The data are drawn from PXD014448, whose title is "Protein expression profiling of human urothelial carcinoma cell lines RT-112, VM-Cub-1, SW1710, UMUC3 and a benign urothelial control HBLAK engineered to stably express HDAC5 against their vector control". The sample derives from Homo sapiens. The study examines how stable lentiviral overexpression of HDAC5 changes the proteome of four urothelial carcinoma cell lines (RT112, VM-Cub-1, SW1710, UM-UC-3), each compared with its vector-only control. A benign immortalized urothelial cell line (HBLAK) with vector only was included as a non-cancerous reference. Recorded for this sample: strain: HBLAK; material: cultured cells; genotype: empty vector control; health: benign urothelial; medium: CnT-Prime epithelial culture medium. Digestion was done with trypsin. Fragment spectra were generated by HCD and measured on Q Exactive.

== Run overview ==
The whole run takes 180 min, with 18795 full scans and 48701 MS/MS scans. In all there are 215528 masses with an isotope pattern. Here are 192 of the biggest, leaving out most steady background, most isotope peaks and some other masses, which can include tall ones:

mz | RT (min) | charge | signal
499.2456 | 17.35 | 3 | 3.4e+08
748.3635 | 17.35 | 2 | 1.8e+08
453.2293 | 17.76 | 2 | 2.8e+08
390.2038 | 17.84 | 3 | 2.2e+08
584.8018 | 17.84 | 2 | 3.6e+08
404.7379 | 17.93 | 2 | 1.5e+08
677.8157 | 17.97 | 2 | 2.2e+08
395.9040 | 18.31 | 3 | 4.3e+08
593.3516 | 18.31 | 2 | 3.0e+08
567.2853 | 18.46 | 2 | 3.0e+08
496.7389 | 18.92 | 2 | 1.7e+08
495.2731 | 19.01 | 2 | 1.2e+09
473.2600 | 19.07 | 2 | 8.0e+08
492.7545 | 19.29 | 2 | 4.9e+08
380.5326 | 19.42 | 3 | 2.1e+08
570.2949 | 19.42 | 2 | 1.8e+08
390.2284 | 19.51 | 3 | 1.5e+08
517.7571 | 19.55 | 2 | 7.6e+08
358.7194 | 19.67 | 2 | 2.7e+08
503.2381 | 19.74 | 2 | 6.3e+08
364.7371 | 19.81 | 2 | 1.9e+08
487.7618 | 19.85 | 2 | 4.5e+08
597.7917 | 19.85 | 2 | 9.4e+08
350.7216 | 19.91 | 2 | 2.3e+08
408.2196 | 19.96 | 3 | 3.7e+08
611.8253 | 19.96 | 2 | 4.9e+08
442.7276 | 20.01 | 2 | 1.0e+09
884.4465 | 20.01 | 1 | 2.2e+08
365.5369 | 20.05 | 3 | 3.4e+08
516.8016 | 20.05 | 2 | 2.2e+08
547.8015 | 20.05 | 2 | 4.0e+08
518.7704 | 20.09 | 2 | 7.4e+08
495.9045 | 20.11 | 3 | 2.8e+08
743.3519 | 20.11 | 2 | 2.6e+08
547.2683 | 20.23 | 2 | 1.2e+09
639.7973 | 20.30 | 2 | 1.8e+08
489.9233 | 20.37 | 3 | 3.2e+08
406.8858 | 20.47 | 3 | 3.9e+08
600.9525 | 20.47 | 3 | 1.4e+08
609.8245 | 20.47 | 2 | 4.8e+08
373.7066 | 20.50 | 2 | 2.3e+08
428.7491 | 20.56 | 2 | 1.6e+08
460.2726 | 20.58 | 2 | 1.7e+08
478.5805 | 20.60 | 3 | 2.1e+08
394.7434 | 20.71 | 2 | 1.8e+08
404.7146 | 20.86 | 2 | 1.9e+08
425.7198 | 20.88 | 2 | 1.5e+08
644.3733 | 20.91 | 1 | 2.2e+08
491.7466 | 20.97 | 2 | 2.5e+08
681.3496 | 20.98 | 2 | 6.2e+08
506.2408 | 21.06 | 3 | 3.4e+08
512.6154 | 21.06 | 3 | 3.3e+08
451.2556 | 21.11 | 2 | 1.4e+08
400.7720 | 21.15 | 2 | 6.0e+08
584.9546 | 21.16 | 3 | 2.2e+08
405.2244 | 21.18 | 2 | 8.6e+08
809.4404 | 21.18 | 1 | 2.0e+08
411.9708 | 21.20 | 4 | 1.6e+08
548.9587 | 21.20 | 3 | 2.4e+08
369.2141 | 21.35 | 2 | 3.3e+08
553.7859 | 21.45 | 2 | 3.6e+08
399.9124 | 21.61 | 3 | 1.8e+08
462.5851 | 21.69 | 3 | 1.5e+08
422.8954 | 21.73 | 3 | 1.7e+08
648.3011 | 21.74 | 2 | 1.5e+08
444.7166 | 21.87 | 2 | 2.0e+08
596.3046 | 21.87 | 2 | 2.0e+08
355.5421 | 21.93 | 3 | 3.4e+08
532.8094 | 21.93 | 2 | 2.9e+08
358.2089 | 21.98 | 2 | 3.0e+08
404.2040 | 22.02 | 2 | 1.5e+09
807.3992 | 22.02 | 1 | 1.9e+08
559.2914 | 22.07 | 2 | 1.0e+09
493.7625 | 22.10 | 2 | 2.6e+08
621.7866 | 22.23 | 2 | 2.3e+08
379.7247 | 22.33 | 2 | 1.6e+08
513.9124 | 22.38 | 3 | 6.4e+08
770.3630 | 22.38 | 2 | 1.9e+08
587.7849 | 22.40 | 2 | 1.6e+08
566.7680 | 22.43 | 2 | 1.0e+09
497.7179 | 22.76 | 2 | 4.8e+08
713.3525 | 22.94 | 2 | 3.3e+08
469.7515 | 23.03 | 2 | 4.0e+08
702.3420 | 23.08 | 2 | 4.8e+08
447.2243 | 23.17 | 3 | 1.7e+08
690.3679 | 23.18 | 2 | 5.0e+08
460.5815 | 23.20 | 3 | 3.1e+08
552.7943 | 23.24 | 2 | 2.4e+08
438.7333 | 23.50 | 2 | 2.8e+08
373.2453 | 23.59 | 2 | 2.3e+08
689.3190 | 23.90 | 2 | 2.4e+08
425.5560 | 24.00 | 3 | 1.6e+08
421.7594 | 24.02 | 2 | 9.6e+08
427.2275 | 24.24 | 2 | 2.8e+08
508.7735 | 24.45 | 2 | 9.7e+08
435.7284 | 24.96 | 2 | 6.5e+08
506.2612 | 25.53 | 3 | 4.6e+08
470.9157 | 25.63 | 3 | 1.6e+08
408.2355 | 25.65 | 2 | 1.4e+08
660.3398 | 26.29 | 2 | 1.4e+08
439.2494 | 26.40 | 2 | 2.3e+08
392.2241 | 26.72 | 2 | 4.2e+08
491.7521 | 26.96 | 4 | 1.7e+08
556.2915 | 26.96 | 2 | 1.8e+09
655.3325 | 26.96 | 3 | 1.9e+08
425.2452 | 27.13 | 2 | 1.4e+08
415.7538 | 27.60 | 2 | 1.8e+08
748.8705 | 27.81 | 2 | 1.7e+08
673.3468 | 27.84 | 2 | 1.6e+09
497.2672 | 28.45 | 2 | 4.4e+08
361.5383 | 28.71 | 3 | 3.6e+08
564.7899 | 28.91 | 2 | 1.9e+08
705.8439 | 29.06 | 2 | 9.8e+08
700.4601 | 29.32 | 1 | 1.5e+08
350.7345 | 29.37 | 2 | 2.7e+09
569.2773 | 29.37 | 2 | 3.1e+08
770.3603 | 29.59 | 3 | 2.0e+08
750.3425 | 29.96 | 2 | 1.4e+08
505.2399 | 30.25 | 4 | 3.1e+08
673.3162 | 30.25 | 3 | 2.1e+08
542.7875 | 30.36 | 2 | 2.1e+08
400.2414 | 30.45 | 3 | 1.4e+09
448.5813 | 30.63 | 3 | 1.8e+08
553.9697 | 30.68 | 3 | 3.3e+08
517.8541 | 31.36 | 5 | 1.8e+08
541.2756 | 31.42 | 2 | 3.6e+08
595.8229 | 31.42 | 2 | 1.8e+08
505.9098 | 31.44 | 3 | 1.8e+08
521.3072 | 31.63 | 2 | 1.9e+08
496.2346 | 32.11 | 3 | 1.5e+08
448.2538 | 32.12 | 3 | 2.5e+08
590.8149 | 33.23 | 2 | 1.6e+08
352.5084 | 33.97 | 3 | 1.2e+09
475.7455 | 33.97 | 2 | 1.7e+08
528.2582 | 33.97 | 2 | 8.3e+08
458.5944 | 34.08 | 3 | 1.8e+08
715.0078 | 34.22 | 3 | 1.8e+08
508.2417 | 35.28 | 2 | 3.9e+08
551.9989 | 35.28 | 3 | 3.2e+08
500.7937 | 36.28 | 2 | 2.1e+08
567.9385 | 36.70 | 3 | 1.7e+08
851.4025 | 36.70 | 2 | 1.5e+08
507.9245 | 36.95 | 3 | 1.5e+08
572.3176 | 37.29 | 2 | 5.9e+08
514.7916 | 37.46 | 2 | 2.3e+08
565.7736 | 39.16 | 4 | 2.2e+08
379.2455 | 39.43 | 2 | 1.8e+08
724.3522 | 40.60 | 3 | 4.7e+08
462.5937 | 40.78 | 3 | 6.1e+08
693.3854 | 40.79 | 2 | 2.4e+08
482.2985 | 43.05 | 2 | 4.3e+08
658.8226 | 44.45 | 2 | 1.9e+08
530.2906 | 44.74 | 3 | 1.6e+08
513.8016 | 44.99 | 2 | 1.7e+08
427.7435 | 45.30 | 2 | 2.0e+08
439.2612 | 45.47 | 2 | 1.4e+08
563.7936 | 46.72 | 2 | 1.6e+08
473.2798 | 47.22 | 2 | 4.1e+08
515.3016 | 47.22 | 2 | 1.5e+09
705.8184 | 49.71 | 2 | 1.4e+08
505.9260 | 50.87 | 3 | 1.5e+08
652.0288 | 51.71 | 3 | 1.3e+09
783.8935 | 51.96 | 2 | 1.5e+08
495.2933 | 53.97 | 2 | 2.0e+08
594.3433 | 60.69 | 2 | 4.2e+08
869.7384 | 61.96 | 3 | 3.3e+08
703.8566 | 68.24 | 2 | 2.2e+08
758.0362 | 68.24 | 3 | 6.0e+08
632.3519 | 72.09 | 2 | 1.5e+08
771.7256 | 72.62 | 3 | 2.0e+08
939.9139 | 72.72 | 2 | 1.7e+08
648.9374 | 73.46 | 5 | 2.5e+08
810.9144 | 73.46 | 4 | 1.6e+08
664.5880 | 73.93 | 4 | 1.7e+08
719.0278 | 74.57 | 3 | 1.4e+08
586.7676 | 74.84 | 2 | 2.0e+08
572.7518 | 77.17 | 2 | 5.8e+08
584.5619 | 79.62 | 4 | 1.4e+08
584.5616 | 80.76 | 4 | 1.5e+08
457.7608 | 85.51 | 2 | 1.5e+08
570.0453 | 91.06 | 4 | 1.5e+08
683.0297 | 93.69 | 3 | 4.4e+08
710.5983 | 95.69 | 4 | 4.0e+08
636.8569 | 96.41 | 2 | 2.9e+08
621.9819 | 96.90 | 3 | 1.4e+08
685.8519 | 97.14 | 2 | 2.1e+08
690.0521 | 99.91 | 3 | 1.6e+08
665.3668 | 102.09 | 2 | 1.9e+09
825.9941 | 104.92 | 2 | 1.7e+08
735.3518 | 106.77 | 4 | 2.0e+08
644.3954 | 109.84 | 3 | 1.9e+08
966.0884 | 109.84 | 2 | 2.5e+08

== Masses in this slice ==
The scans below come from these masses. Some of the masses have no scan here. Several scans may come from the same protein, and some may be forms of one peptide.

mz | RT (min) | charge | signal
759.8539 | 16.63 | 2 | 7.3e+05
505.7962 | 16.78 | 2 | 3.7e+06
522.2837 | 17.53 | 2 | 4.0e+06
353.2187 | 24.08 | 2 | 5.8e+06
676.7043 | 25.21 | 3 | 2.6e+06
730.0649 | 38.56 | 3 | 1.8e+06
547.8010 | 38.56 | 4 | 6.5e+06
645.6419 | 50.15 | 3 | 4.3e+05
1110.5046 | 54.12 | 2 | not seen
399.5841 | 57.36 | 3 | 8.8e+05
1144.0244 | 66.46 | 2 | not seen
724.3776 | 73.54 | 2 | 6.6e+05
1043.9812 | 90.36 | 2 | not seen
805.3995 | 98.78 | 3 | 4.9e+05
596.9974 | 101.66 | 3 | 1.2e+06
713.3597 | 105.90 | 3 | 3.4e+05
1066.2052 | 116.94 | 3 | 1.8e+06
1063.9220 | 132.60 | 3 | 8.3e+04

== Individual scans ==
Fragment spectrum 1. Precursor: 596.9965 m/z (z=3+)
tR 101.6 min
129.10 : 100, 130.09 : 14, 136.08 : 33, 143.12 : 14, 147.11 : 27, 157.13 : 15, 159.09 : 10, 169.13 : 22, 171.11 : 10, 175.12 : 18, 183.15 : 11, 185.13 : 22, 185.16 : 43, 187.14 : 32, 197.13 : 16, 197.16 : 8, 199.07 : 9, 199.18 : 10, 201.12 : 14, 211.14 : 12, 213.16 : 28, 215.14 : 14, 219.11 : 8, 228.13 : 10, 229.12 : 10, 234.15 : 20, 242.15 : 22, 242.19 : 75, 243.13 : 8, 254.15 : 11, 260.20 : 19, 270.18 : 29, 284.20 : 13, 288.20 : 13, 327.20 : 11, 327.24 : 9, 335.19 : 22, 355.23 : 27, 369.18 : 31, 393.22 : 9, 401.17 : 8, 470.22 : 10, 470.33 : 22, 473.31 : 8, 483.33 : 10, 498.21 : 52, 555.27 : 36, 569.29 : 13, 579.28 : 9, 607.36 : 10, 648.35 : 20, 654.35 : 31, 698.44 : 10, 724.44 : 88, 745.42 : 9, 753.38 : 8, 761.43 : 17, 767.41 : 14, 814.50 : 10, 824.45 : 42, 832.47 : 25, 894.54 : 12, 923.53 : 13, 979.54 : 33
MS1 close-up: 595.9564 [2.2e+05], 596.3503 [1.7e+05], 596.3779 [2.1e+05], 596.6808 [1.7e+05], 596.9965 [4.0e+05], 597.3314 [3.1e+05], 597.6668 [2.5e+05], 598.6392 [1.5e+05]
Peptide call: [Carbamidomethyl]-VLPVGDEVVGIVGYTSK (0.65); else something else (0.35)
Source protein: 5'-nucleotidase (NT5E, P21589), if the peptide is right
Explained peaks: 147.11 y1; 234.15 y2; 335.19 y3; 555.27 y5; 654.35 y6; 824.45 y8; 923.53 y9; 270.18 b2; 767.41 b7; 130.09 y1-NH3; 129.10 a1; 242.19 a2; 254.15 int(PVG); 327.20 int(GIVG); 369.18 int(PVGD); 401.17 int(VGDE); 136.08 imm Y

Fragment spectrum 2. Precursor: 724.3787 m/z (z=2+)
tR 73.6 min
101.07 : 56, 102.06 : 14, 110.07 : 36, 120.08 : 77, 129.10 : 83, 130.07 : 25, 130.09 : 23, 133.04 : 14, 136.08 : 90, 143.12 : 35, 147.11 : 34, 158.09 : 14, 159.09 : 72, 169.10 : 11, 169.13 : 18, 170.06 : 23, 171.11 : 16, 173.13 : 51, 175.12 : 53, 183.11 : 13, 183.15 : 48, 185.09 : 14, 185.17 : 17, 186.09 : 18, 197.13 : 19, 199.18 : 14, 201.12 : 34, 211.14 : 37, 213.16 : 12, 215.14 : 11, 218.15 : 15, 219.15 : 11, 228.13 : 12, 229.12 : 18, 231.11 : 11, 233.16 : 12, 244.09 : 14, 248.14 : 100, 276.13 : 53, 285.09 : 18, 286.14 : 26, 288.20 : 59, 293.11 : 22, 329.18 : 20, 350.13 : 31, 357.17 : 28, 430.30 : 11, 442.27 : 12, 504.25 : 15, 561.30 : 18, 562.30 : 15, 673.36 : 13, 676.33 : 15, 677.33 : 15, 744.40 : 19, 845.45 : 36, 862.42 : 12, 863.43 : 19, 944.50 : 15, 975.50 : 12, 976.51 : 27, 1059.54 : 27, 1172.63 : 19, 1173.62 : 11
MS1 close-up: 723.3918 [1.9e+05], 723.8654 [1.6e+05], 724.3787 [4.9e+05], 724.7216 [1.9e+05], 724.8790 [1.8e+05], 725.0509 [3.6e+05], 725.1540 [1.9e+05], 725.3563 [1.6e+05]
Peptide call: [Carbamidomethyl]-AFIDVTAAAENIR (0.65); else something else (0.35)
Source protein: Integrin alpha-6 (ITGA6, P23229), if the peptide is right
Explained peaks: 175.12 y1; 288.20 y2; 673.36 y6; 744.40 y7; 845.45 y8; 1059.54 y10; 1172.63 y11; 276.13 b2; 504.25 b4; 158.09 y1-NH3; 101.07 a1; 248.14 a2; 357.17 int(ENI); 102.06 imm E; 120.08 imm F

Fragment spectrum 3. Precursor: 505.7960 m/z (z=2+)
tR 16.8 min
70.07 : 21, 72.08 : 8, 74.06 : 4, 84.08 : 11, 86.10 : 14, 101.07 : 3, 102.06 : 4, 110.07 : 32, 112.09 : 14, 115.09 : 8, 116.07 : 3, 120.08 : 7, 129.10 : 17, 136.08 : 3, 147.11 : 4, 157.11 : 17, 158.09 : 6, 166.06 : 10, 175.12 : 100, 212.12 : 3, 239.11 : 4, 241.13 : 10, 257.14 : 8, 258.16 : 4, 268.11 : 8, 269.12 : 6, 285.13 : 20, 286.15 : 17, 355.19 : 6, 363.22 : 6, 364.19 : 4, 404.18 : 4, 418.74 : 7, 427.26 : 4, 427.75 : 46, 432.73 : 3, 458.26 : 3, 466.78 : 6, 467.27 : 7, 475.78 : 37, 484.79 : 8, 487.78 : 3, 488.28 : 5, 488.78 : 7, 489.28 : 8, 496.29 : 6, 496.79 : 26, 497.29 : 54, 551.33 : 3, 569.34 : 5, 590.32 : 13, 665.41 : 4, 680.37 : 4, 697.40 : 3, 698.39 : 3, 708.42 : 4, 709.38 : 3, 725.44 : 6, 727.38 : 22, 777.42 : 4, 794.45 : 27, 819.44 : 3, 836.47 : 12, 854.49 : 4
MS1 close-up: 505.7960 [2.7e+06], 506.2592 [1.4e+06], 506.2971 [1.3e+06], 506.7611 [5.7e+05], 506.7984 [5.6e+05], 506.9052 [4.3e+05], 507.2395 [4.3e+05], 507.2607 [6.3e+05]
Peptide call: REPLPSRR (0.95)
Source protein: RNA-binding motif protein, X chromosome (RBMX, P38159) (or a close relative)
Explained peaks: 175.12 y1; 258.16 y4^2+; 725.44 y6; 363.22 y6^2+; 854.49 y7; 427.75 y7^2+; 286.15 b2; 496.29 b4; 680.37 b6; 836.47 b7; 418.74 b7^2+; 157.11 y1-H2O; 158.09 y1-NH3; 708.42 y6-NH3; 269.12 b2-NH3; 819.44 b7-NH3; 496.79 parent-H2O^2+; 497.29 parent-NH3^2+; 551.33 int(PLPSR); 70.07 imm P; 86.10 imm L/I; 102.06 imm E; 112.09 imm R-NH3

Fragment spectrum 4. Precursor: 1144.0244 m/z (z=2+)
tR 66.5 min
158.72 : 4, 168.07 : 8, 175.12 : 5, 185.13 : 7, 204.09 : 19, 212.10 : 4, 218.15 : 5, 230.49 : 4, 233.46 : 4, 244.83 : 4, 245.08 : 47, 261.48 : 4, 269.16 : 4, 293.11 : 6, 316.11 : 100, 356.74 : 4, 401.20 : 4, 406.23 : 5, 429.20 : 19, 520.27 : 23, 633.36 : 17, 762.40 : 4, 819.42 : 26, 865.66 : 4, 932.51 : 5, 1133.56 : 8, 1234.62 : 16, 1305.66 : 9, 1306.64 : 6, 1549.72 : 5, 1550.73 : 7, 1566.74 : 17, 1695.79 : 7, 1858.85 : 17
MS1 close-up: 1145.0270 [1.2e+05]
Peptide call: DEAIYEC[Carbamidomethyl]TATNSLGEINTSAK (0.99)
Source protein: Receptor-type tyrosine-protein phosphatase F (PTPRF, P10586)
Explained peaks: 218.15 y2; 406.23 y4; 520.27 y5; 633.36 y6; 762.40 y7; 819.42 y8; 932.51 y9; 1133.56 y11; 1234.62 y12; 1305.66 y13; 1566.74 y15; 1695.79 y16; 1858.85 y17; 245.08 b2; 316.11 b3; 429.20 b4; 1549.72 y15-NH3; 401.20 a4; 185.13 int(AI); 293.11 int(YE); 1550.73 y15-NH3 13C

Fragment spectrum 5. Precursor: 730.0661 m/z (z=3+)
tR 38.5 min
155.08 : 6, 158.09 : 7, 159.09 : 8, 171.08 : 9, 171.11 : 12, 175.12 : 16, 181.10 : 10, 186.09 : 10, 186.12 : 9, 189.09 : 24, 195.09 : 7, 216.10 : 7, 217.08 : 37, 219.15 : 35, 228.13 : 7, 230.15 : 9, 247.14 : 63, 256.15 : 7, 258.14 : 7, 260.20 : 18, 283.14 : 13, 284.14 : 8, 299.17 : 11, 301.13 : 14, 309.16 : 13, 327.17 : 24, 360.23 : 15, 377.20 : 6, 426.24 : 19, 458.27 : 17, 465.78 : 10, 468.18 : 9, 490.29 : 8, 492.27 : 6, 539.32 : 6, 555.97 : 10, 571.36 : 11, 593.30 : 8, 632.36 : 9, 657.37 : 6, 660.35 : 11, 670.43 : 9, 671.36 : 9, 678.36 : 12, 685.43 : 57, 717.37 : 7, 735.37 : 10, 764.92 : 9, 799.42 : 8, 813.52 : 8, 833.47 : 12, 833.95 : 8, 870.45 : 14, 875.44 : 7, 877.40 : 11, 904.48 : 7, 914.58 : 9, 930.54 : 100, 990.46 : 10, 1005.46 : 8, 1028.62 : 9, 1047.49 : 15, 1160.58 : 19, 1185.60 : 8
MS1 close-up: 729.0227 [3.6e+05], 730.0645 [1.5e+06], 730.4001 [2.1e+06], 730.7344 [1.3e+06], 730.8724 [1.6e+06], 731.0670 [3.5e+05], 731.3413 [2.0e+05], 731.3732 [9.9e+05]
Peptide call: VFIYHGSAN[Deamidated]GINTKPTQVLK (0.98)
Source protein: Integrin alpha-6 (ITGA6, P23229)
Explained peaks: 260.20 y2; 685.43 y6; 813.52 y7; 914.58 y8; 657.37 y12^2+; 764.92 y15^2+; 247.14 b2; 360.23 b3; 660.35 b5; 717.37 b6; 875.44 b8; 990.46 b9; 1047.49 b10; 1160.58 b11; 219.15 a2; 632.36 a5; 216.10 int(GSA); 309.16 int(PTQ-H2O); 327.17 int(PTQ); 426.24 int(PTQV); 539.32 int(PTQVL)

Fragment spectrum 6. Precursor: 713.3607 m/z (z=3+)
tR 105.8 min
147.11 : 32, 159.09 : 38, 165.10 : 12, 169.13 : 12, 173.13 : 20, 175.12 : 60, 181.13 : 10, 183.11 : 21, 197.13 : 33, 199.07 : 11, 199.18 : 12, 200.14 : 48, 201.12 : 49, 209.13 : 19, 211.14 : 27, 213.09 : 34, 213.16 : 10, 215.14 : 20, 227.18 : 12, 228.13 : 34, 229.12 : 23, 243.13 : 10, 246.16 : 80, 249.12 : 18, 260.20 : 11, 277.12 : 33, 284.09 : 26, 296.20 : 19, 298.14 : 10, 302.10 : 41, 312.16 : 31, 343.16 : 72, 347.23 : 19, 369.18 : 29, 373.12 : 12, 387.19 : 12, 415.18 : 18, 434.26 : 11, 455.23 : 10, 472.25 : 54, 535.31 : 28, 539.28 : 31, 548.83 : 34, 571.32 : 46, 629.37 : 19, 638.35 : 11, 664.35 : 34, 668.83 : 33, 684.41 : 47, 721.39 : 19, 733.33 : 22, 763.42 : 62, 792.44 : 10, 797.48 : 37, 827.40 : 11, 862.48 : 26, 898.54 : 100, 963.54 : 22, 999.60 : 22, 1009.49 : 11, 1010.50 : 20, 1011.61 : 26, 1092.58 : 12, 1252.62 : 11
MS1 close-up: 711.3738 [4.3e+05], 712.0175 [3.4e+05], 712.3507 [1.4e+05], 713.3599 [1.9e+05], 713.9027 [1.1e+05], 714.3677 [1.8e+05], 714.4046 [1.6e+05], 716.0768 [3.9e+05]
Peptide call: [Carbamidomethyl]-VADPVVTFC[Carbamidomethyl]ETVVETSSLK (0.70); else something else (0.30)
Source protein: 116 kDa U5 small nuclear ribonucleoprotein component (EFTUD2, Q15029), if the peptide is right
Explained peaks: 147.11 y1; 260.20 y2; 347.23 y3; 434.26 y4; 535.31 y5; 664.35 y6; 763.42 y7; 862.48 y8; 963.54 y9; 1092.58 y10; 1252.62 y11; 228.13 b2; 343.16 b3; 539.28 b5; 638.35 b6; 721.39 b7-H2O; 200.14 a2; 296.20 int(PVV); 312.16 int(DPV)

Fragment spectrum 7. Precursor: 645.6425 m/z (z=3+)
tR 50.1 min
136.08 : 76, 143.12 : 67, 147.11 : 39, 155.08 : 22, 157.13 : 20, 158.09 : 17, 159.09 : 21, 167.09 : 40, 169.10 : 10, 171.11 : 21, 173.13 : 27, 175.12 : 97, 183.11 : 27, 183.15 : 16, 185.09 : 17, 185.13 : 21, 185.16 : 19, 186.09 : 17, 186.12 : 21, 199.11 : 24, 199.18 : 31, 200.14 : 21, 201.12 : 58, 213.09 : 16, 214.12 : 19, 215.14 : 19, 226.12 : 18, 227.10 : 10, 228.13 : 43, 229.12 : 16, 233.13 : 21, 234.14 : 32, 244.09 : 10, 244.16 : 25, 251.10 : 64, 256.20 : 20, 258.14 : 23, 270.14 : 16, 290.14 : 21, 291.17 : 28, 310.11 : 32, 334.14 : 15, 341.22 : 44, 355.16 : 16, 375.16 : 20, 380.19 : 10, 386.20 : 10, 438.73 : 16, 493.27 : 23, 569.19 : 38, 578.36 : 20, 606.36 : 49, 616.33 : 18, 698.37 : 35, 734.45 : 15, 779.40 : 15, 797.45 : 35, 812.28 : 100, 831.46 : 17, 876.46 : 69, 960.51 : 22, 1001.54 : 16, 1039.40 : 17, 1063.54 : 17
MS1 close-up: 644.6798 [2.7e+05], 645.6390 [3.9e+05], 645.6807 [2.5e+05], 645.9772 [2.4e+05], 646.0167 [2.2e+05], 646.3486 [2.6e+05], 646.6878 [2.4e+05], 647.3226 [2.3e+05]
Peptide call: [Carbamidomethyl]-HDSGDQDINVVSTYISK (0.70); else H[Carbamidomethyl]DSGDQDINVVSTYISK (0.05); else something else (0.25)
Source protein: 5'-nucleotidase (NT5E, P21589), if the peptide is right
Explained peaks (best match): 147.11 y1; 234.14 y2; 698.37 y6; 797.45 y7; 310.11 b2; 569.19 b5; 812.28 b7; 1039.40 b9; 167.09 a1; 136.08 imm Y

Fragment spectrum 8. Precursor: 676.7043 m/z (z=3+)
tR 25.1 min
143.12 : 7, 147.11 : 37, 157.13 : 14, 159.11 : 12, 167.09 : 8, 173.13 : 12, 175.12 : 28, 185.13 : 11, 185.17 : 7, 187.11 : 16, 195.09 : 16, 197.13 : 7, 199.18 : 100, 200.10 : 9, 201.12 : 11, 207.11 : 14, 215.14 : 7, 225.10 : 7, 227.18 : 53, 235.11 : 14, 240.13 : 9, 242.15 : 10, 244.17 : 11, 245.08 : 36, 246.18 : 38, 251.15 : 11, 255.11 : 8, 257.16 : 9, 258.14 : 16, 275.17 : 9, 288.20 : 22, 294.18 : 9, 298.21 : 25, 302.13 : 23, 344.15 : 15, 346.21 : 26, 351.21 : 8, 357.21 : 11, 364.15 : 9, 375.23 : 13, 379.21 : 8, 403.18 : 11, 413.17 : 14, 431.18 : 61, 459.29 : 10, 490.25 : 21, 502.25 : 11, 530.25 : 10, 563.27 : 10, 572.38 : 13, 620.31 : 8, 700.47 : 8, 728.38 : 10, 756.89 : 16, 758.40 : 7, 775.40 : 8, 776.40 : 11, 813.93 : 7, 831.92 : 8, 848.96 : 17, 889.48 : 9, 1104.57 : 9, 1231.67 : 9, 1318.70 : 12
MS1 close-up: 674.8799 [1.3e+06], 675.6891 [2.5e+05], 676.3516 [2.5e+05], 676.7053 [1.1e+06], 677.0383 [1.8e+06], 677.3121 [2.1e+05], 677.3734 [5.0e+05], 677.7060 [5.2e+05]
Peptide call: no reliable match

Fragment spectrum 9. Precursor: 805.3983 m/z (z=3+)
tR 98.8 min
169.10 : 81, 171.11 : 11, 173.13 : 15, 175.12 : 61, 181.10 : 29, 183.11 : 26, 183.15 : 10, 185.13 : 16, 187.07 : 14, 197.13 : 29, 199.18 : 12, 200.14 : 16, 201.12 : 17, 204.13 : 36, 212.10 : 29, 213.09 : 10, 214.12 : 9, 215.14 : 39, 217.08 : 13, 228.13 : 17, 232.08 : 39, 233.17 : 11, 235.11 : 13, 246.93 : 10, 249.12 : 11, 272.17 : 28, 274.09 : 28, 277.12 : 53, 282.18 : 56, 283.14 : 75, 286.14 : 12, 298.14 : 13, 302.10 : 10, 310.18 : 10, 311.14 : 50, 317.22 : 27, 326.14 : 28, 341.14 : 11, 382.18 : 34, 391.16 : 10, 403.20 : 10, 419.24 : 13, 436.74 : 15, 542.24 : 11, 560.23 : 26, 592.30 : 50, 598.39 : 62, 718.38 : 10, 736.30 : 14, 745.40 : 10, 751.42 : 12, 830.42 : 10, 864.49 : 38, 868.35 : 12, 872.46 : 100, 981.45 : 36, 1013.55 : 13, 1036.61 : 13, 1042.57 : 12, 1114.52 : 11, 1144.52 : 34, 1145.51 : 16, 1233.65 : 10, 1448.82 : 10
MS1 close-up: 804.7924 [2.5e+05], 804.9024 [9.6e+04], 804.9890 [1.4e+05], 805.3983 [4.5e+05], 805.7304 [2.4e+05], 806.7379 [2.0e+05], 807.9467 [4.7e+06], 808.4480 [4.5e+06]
Peptide call: FEAH[Carbamidomethyl]PNDLYVEGLPENIPFR (0.35); else something else (0.65)
Source protein: General transcription factor II-I (GTF2I, P78347), if the peptide is right
Explained peaks: 175.12 y1; 419.24 y3; 872.46 y7; 436.74 y7^2+; 1042.57 y9; 277.12 b2; 542.24 b4; 868.35 b7; 981.45 b8; 311.14 b5-H2O^2+; 736.30 b6-NH3; 249.12 a2; 286.14 int(VEG); 341.14 int(PEN)

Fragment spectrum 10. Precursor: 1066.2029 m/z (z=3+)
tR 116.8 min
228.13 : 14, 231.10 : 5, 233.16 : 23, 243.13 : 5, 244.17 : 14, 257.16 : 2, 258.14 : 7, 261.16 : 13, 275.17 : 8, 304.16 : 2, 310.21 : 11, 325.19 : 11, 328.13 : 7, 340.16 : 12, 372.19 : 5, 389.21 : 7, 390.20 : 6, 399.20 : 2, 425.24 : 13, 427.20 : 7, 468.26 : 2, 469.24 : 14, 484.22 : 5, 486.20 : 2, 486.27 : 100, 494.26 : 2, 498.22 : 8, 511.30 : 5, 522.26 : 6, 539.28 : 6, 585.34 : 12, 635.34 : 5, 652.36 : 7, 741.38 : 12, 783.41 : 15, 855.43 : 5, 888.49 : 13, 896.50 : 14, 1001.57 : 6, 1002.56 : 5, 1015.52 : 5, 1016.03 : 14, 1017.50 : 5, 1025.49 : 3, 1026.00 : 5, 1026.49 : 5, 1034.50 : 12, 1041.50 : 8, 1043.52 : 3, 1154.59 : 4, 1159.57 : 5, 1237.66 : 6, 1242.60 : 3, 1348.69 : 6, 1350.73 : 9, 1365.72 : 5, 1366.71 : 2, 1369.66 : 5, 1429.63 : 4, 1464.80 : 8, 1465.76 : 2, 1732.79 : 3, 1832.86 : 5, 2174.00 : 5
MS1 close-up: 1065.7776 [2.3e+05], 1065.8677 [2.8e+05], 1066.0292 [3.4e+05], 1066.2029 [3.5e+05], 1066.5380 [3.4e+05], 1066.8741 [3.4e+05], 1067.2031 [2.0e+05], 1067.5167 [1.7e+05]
Peptide call: NLPLVDNIC[Carbamidomethyl]AYANSYHSYVIGFVVPNQK selected as M+1 (0.75); else NLPLVDNIC[Carbamidomethyl]AYAN[Deamidated]SYHSYVIGFVVPNQK (0.05); else NLPLVDN[Deamidated]IC[Carbamidomethyl]AYANSYHSYVIGFVVPNQK (0.05)
Source protein: Fatty acid CoA ligase Acsl3 (ACSL3, O95573)
Explained peaks (best match): 275.17 y2; 389.21 y3; 486.27 y4; 585.34 y5; 888.49 y8; 1001.57 y9; 1350.73 y12; 1043.52 y18^2+; 228.13 b2; 325.19 b3; 652.36 b6; 257.16 y2-H2O; 258.14 y2-NH3; 372.19 y3-NH3; 468.26 y4-H2O; 469.24 y4-NH3; 1034.50 y18-H2O^2+; 635.34 b6-NH3; 304.16 int(GFV); 310.21 int(PLV); 340.16 int(PNQ); 425.24 int(PLVD); 539.28 int(PLVDN)

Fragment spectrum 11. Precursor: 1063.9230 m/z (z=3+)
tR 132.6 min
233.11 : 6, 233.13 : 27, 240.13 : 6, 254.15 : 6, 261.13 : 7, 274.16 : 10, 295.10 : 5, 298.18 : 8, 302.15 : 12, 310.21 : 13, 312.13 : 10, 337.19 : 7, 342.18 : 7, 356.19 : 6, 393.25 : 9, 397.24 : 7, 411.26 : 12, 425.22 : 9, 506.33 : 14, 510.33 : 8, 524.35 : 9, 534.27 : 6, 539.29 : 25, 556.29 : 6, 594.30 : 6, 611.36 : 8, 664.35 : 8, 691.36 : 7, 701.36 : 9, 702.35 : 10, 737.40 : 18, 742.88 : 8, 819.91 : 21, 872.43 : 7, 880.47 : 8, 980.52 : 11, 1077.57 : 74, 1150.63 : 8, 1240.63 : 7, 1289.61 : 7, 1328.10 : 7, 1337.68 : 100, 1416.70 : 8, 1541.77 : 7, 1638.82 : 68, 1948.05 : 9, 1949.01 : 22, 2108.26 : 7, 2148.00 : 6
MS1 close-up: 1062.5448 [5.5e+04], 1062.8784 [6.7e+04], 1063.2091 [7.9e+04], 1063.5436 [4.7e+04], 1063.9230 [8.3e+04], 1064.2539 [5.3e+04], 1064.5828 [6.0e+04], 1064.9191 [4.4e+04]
Peptide call: GGINTYIPLISLPLVPGFPYPTAATTAAAFR (0.90)
Source protein: RNA binding protein fox-1 homolog 2 (RBFOX2, O43251)
Explained peaks: 737.40 y7; 980.52 y10; 1077.57 y11; 539.29 y11^2+; 1240.63 y12; 1337.68 y13; 742.88 y14^2+; 1541.77 y15; 1638.82 y16; 819.91 y16^2+; 1948.05 y19; 342.18 b4; 425.22 b5-H2O; 701.36 b7-H2O; 702.35 b7-NH3; 233.13 int(PY-CO); 254.15 int(VPG); 261.13 int(PY); 298.18 int(SLP); 302.15 int(PGF); 310.21 int(PLV); 411.26 int(PLIS); 524.35 int(PLISL); 611.36 int(PLVPGF)

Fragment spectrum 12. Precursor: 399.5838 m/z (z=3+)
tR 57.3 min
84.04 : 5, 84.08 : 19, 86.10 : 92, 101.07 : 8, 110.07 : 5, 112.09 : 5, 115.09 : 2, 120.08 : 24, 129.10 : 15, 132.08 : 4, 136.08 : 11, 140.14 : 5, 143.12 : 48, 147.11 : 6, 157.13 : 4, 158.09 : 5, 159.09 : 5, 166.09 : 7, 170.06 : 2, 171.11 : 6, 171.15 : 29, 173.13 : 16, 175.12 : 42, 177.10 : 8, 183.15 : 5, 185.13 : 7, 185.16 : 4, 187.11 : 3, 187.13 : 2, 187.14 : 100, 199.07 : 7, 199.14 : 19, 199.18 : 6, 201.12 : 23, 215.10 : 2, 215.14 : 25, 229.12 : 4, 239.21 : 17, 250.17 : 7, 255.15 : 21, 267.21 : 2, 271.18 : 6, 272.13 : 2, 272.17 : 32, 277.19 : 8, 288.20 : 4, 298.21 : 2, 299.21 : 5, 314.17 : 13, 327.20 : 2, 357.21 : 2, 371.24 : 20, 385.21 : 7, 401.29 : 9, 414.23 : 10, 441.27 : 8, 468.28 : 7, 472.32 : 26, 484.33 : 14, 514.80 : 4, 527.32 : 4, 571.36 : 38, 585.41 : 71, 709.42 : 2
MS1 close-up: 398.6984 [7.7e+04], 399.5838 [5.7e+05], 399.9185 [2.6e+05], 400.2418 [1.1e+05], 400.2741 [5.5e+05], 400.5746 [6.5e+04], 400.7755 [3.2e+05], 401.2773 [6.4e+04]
Peptide call: [Carbamidomethyl]-LKDIVSLVPR (0.80); else LK[Carbamidomethyl]DIVSLVPR (0.05); else something else (0.15)
Source protein: Fatty acid CoA ligase Acsl3 (ACSL3, O95573)
Explained peaks (best match): 175.12 y1; 272.17 y2; 371.24 y3; 484.33 y4; 571.36 y5; 171.11 b1; 299.21 b2; 414.23 b3; 527.32 b4; 357.21 b6^2+; 158.09 y1-NH3; 255.15 y2-NH3; 327.20 y6-NH3^2+; 143.12 a1; 84.08 imm K-NH3; 86.10 imm L/I; 112.09 imm R-NH3

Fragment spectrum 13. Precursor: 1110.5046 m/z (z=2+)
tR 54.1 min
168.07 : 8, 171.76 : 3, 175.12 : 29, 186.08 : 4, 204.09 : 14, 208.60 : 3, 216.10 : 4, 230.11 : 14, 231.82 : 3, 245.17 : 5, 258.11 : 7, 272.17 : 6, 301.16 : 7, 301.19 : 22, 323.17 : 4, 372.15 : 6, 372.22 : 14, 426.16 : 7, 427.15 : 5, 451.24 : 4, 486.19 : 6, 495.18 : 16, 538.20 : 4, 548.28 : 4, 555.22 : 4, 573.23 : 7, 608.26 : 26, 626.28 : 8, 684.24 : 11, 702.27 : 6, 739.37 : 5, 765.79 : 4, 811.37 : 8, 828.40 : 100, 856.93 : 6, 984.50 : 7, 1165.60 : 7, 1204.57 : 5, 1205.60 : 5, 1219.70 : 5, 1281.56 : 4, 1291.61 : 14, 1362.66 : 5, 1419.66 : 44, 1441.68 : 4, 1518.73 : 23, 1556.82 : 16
Peptide call: [Carbamidomethyl]-AENNSEVGASGYGVPGPTWDR (0.70); else something else (0.30)
Source protein: ATP-dependent RNA helicase A (DHX9, Q08211), if the peptide is right
Explained peaks: 175.12 y1; 828.40 y7; 984.50 y9; 1204.57 y11; 1291.61 y12; 1362.66 y13; 1419.66 y14; 1518.73 y15; 258.11 b2; 372.15 b3; 486.19 b4; 573.23 b5; 702.27 b6; 811.37 y7-NH3; 555.22 b5-H2O; 230.11 a2; 216.10 int(GAS)

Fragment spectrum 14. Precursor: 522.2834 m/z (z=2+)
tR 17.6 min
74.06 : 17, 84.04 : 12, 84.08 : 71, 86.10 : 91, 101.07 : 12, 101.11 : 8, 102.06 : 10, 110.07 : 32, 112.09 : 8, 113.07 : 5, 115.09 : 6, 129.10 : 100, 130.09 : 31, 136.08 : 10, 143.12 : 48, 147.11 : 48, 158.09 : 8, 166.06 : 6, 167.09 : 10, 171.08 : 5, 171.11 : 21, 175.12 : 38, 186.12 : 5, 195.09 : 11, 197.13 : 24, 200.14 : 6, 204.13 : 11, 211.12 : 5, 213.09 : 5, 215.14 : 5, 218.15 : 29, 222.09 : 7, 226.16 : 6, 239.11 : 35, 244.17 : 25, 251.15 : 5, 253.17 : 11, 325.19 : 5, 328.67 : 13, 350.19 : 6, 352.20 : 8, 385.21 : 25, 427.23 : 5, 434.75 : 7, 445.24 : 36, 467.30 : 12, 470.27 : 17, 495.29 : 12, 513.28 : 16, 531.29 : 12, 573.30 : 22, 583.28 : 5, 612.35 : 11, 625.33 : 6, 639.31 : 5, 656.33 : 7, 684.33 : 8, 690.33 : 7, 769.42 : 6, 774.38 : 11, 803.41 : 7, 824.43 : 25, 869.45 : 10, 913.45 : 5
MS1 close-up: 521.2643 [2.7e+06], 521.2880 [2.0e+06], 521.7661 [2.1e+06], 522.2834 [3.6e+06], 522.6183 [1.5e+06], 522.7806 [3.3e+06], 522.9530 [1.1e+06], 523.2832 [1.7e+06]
Peptide call: LRQDLQDR (0.90)
Source protein: Nucleoprotein TPR (TPR, P12270)
Explained peaks: 175.12 y1; 531.29 y4; 774.38 y6; 513.28 b4; 869.45 b7; 158.09 y1-NH3; 913.45 y7-NH3; 253.17 b2-NH3; 84.04 imm Q-NH3; 86.10 imm L/I; 101.07 imm Q; 112.09 imm R-NH3

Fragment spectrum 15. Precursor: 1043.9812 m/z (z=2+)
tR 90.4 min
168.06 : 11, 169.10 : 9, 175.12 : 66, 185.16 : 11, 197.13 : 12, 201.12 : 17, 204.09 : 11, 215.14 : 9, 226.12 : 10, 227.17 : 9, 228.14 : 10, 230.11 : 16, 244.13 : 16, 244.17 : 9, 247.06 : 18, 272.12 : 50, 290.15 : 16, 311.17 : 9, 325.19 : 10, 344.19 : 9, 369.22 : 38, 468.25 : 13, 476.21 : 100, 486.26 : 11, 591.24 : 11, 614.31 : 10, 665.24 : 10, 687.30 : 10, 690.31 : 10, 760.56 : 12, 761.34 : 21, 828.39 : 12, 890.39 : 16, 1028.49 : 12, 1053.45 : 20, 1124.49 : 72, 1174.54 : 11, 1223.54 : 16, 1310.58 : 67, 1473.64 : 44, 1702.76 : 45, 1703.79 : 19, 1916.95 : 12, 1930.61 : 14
Peptide call: N[Deamidated]GVITQYSVAYEAVDGEDR (0.95)
Source protein: Receptor-type tyrosine-protein phosphatase F (PTPRF, P10586)
Explained peaks: 175.12 y1; 290.15 y2; 476.21 y4; 591.24 y5; 690.31 y6; 761.34 y7; 890.39 y8; 1053.45 y9; 1124.49 y10; 1223.54 y11; 1310.58 y12; 1473.64 y13; 1702.76 y15; 272.12 b3; 486.26 b5; 614.31 b6; 468.25 b5-H2O; 244.13 a3; 197.13 int(IT-H2O); 215.14 int(IT); 230.11 int(TQ)

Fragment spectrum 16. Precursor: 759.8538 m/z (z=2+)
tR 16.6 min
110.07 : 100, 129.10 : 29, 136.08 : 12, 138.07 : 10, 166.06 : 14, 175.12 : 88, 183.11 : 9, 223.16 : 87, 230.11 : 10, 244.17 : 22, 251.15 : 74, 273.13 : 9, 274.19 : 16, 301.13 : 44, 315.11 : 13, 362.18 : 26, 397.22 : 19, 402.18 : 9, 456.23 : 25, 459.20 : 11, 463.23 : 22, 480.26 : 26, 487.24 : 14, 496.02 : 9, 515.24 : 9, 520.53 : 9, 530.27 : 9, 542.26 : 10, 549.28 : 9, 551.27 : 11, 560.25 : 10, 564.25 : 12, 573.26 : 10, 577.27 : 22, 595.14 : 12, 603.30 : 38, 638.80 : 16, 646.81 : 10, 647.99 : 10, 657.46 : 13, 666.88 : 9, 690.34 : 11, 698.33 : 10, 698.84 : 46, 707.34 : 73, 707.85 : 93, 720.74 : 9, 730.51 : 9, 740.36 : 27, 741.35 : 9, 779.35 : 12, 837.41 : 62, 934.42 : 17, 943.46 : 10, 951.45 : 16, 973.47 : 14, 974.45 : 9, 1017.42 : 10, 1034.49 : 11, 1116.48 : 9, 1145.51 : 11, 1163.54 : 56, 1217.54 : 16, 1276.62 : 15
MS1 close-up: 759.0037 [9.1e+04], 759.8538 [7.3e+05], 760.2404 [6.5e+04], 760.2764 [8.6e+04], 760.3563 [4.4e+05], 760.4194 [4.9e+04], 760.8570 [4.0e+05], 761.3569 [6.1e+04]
Peptide call: HLEM[Carbamidomethyl]NPHFGSHR (0.75); else something else (0.25)
Source protein: ATP-dependent RNA helicase A (DHX9, Q08211), if the peptide is right
Explained peaks: 175.12 y1; 456.23 y4; 603.30 y5; 740.36 y6; 837.41 y7; 951.45 y8; 251.15 b2; 779.35 b6; 934.42 y8-NH3; 362.18 b3-H2O; 223.16 a2; 110.07 imm H

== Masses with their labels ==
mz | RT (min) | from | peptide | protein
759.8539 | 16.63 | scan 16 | HLEM[Carbamidomethyl]NPHFGSHR (uncertain) | DHX9, if the peptide is right
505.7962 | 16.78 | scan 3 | REPLPSRR | RBMX (or a close relative)
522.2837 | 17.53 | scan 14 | LRQDLQDR | TPR
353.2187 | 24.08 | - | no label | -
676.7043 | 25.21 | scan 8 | no label | -
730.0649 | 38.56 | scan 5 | VFIYHGSAN[Deamidated]GINTKPTQVLK | ITGA6
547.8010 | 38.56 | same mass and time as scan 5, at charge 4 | VFIYHGSAN[Deamidated]GINTKPTQVLK | ITGA6
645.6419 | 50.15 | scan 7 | [Carbamidomethyl]-HDSGDQDINVVSTYISK (uncertain) | NT5E, if the peptide is right
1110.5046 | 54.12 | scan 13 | [Carbamidomethyl]-AENNSEVGASGYGVPGPTWDR (uncertain) | DHX9, if the peptide is right
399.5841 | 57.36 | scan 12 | [Carbamidomethyl]-LKDIVSLVPR (site uncertain) | ACSL3
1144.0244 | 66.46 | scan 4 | DEAIYEC[Carbamidomethyl]TATNSLGEINTSAK | PTPRF
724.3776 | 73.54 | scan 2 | [Carbamidomethyl]-AFIDVTAAAENIR (uncertain) | ITGA6, if the peptide is right
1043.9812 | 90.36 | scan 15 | N[Deamidated]GVITQYSVAYEAVDGEDR | PTPRF
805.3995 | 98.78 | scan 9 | FEAH[Carbamidomethyl]PNDLYVEGLPENIPFR (only a guess) | GTF2I, if the peptide is right
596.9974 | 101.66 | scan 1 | [Carbamidomethyl]-VLPVGDEVVGIVGYTSK (uncertain) | NT5E, if the peptide is right
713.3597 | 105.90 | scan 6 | [Carbamidomethyl]-VADPVVTFC[Carbamidomethyl]ETVVETSSLK (uncertain) | EFTUD2, if the peptide is right
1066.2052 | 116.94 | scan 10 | NLPLVDNIC[Carbamidomethyl]AYANSYHSYVIGFVVPNQK selected as M+1 (modification uncertain) | ACSL3
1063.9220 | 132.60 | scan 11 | GGINTYIPLISLPLVPGFPYPTAATTAAAFR | RBFOX2

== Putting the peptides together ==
- Scans 4 and 15: 2 peptides of Receptor-type tyrosine-protein phosphatase F (PTPRF, P10586). These scans cover residues 101-121 and 636-654 of its 1907 residues.
- Scans 10 and 12: 2 peptides of Fatty acid CoA ligase Acsl3 (ACSL3, O95573). These scans cover residues 221-230 and 603-630 of its 720 residues.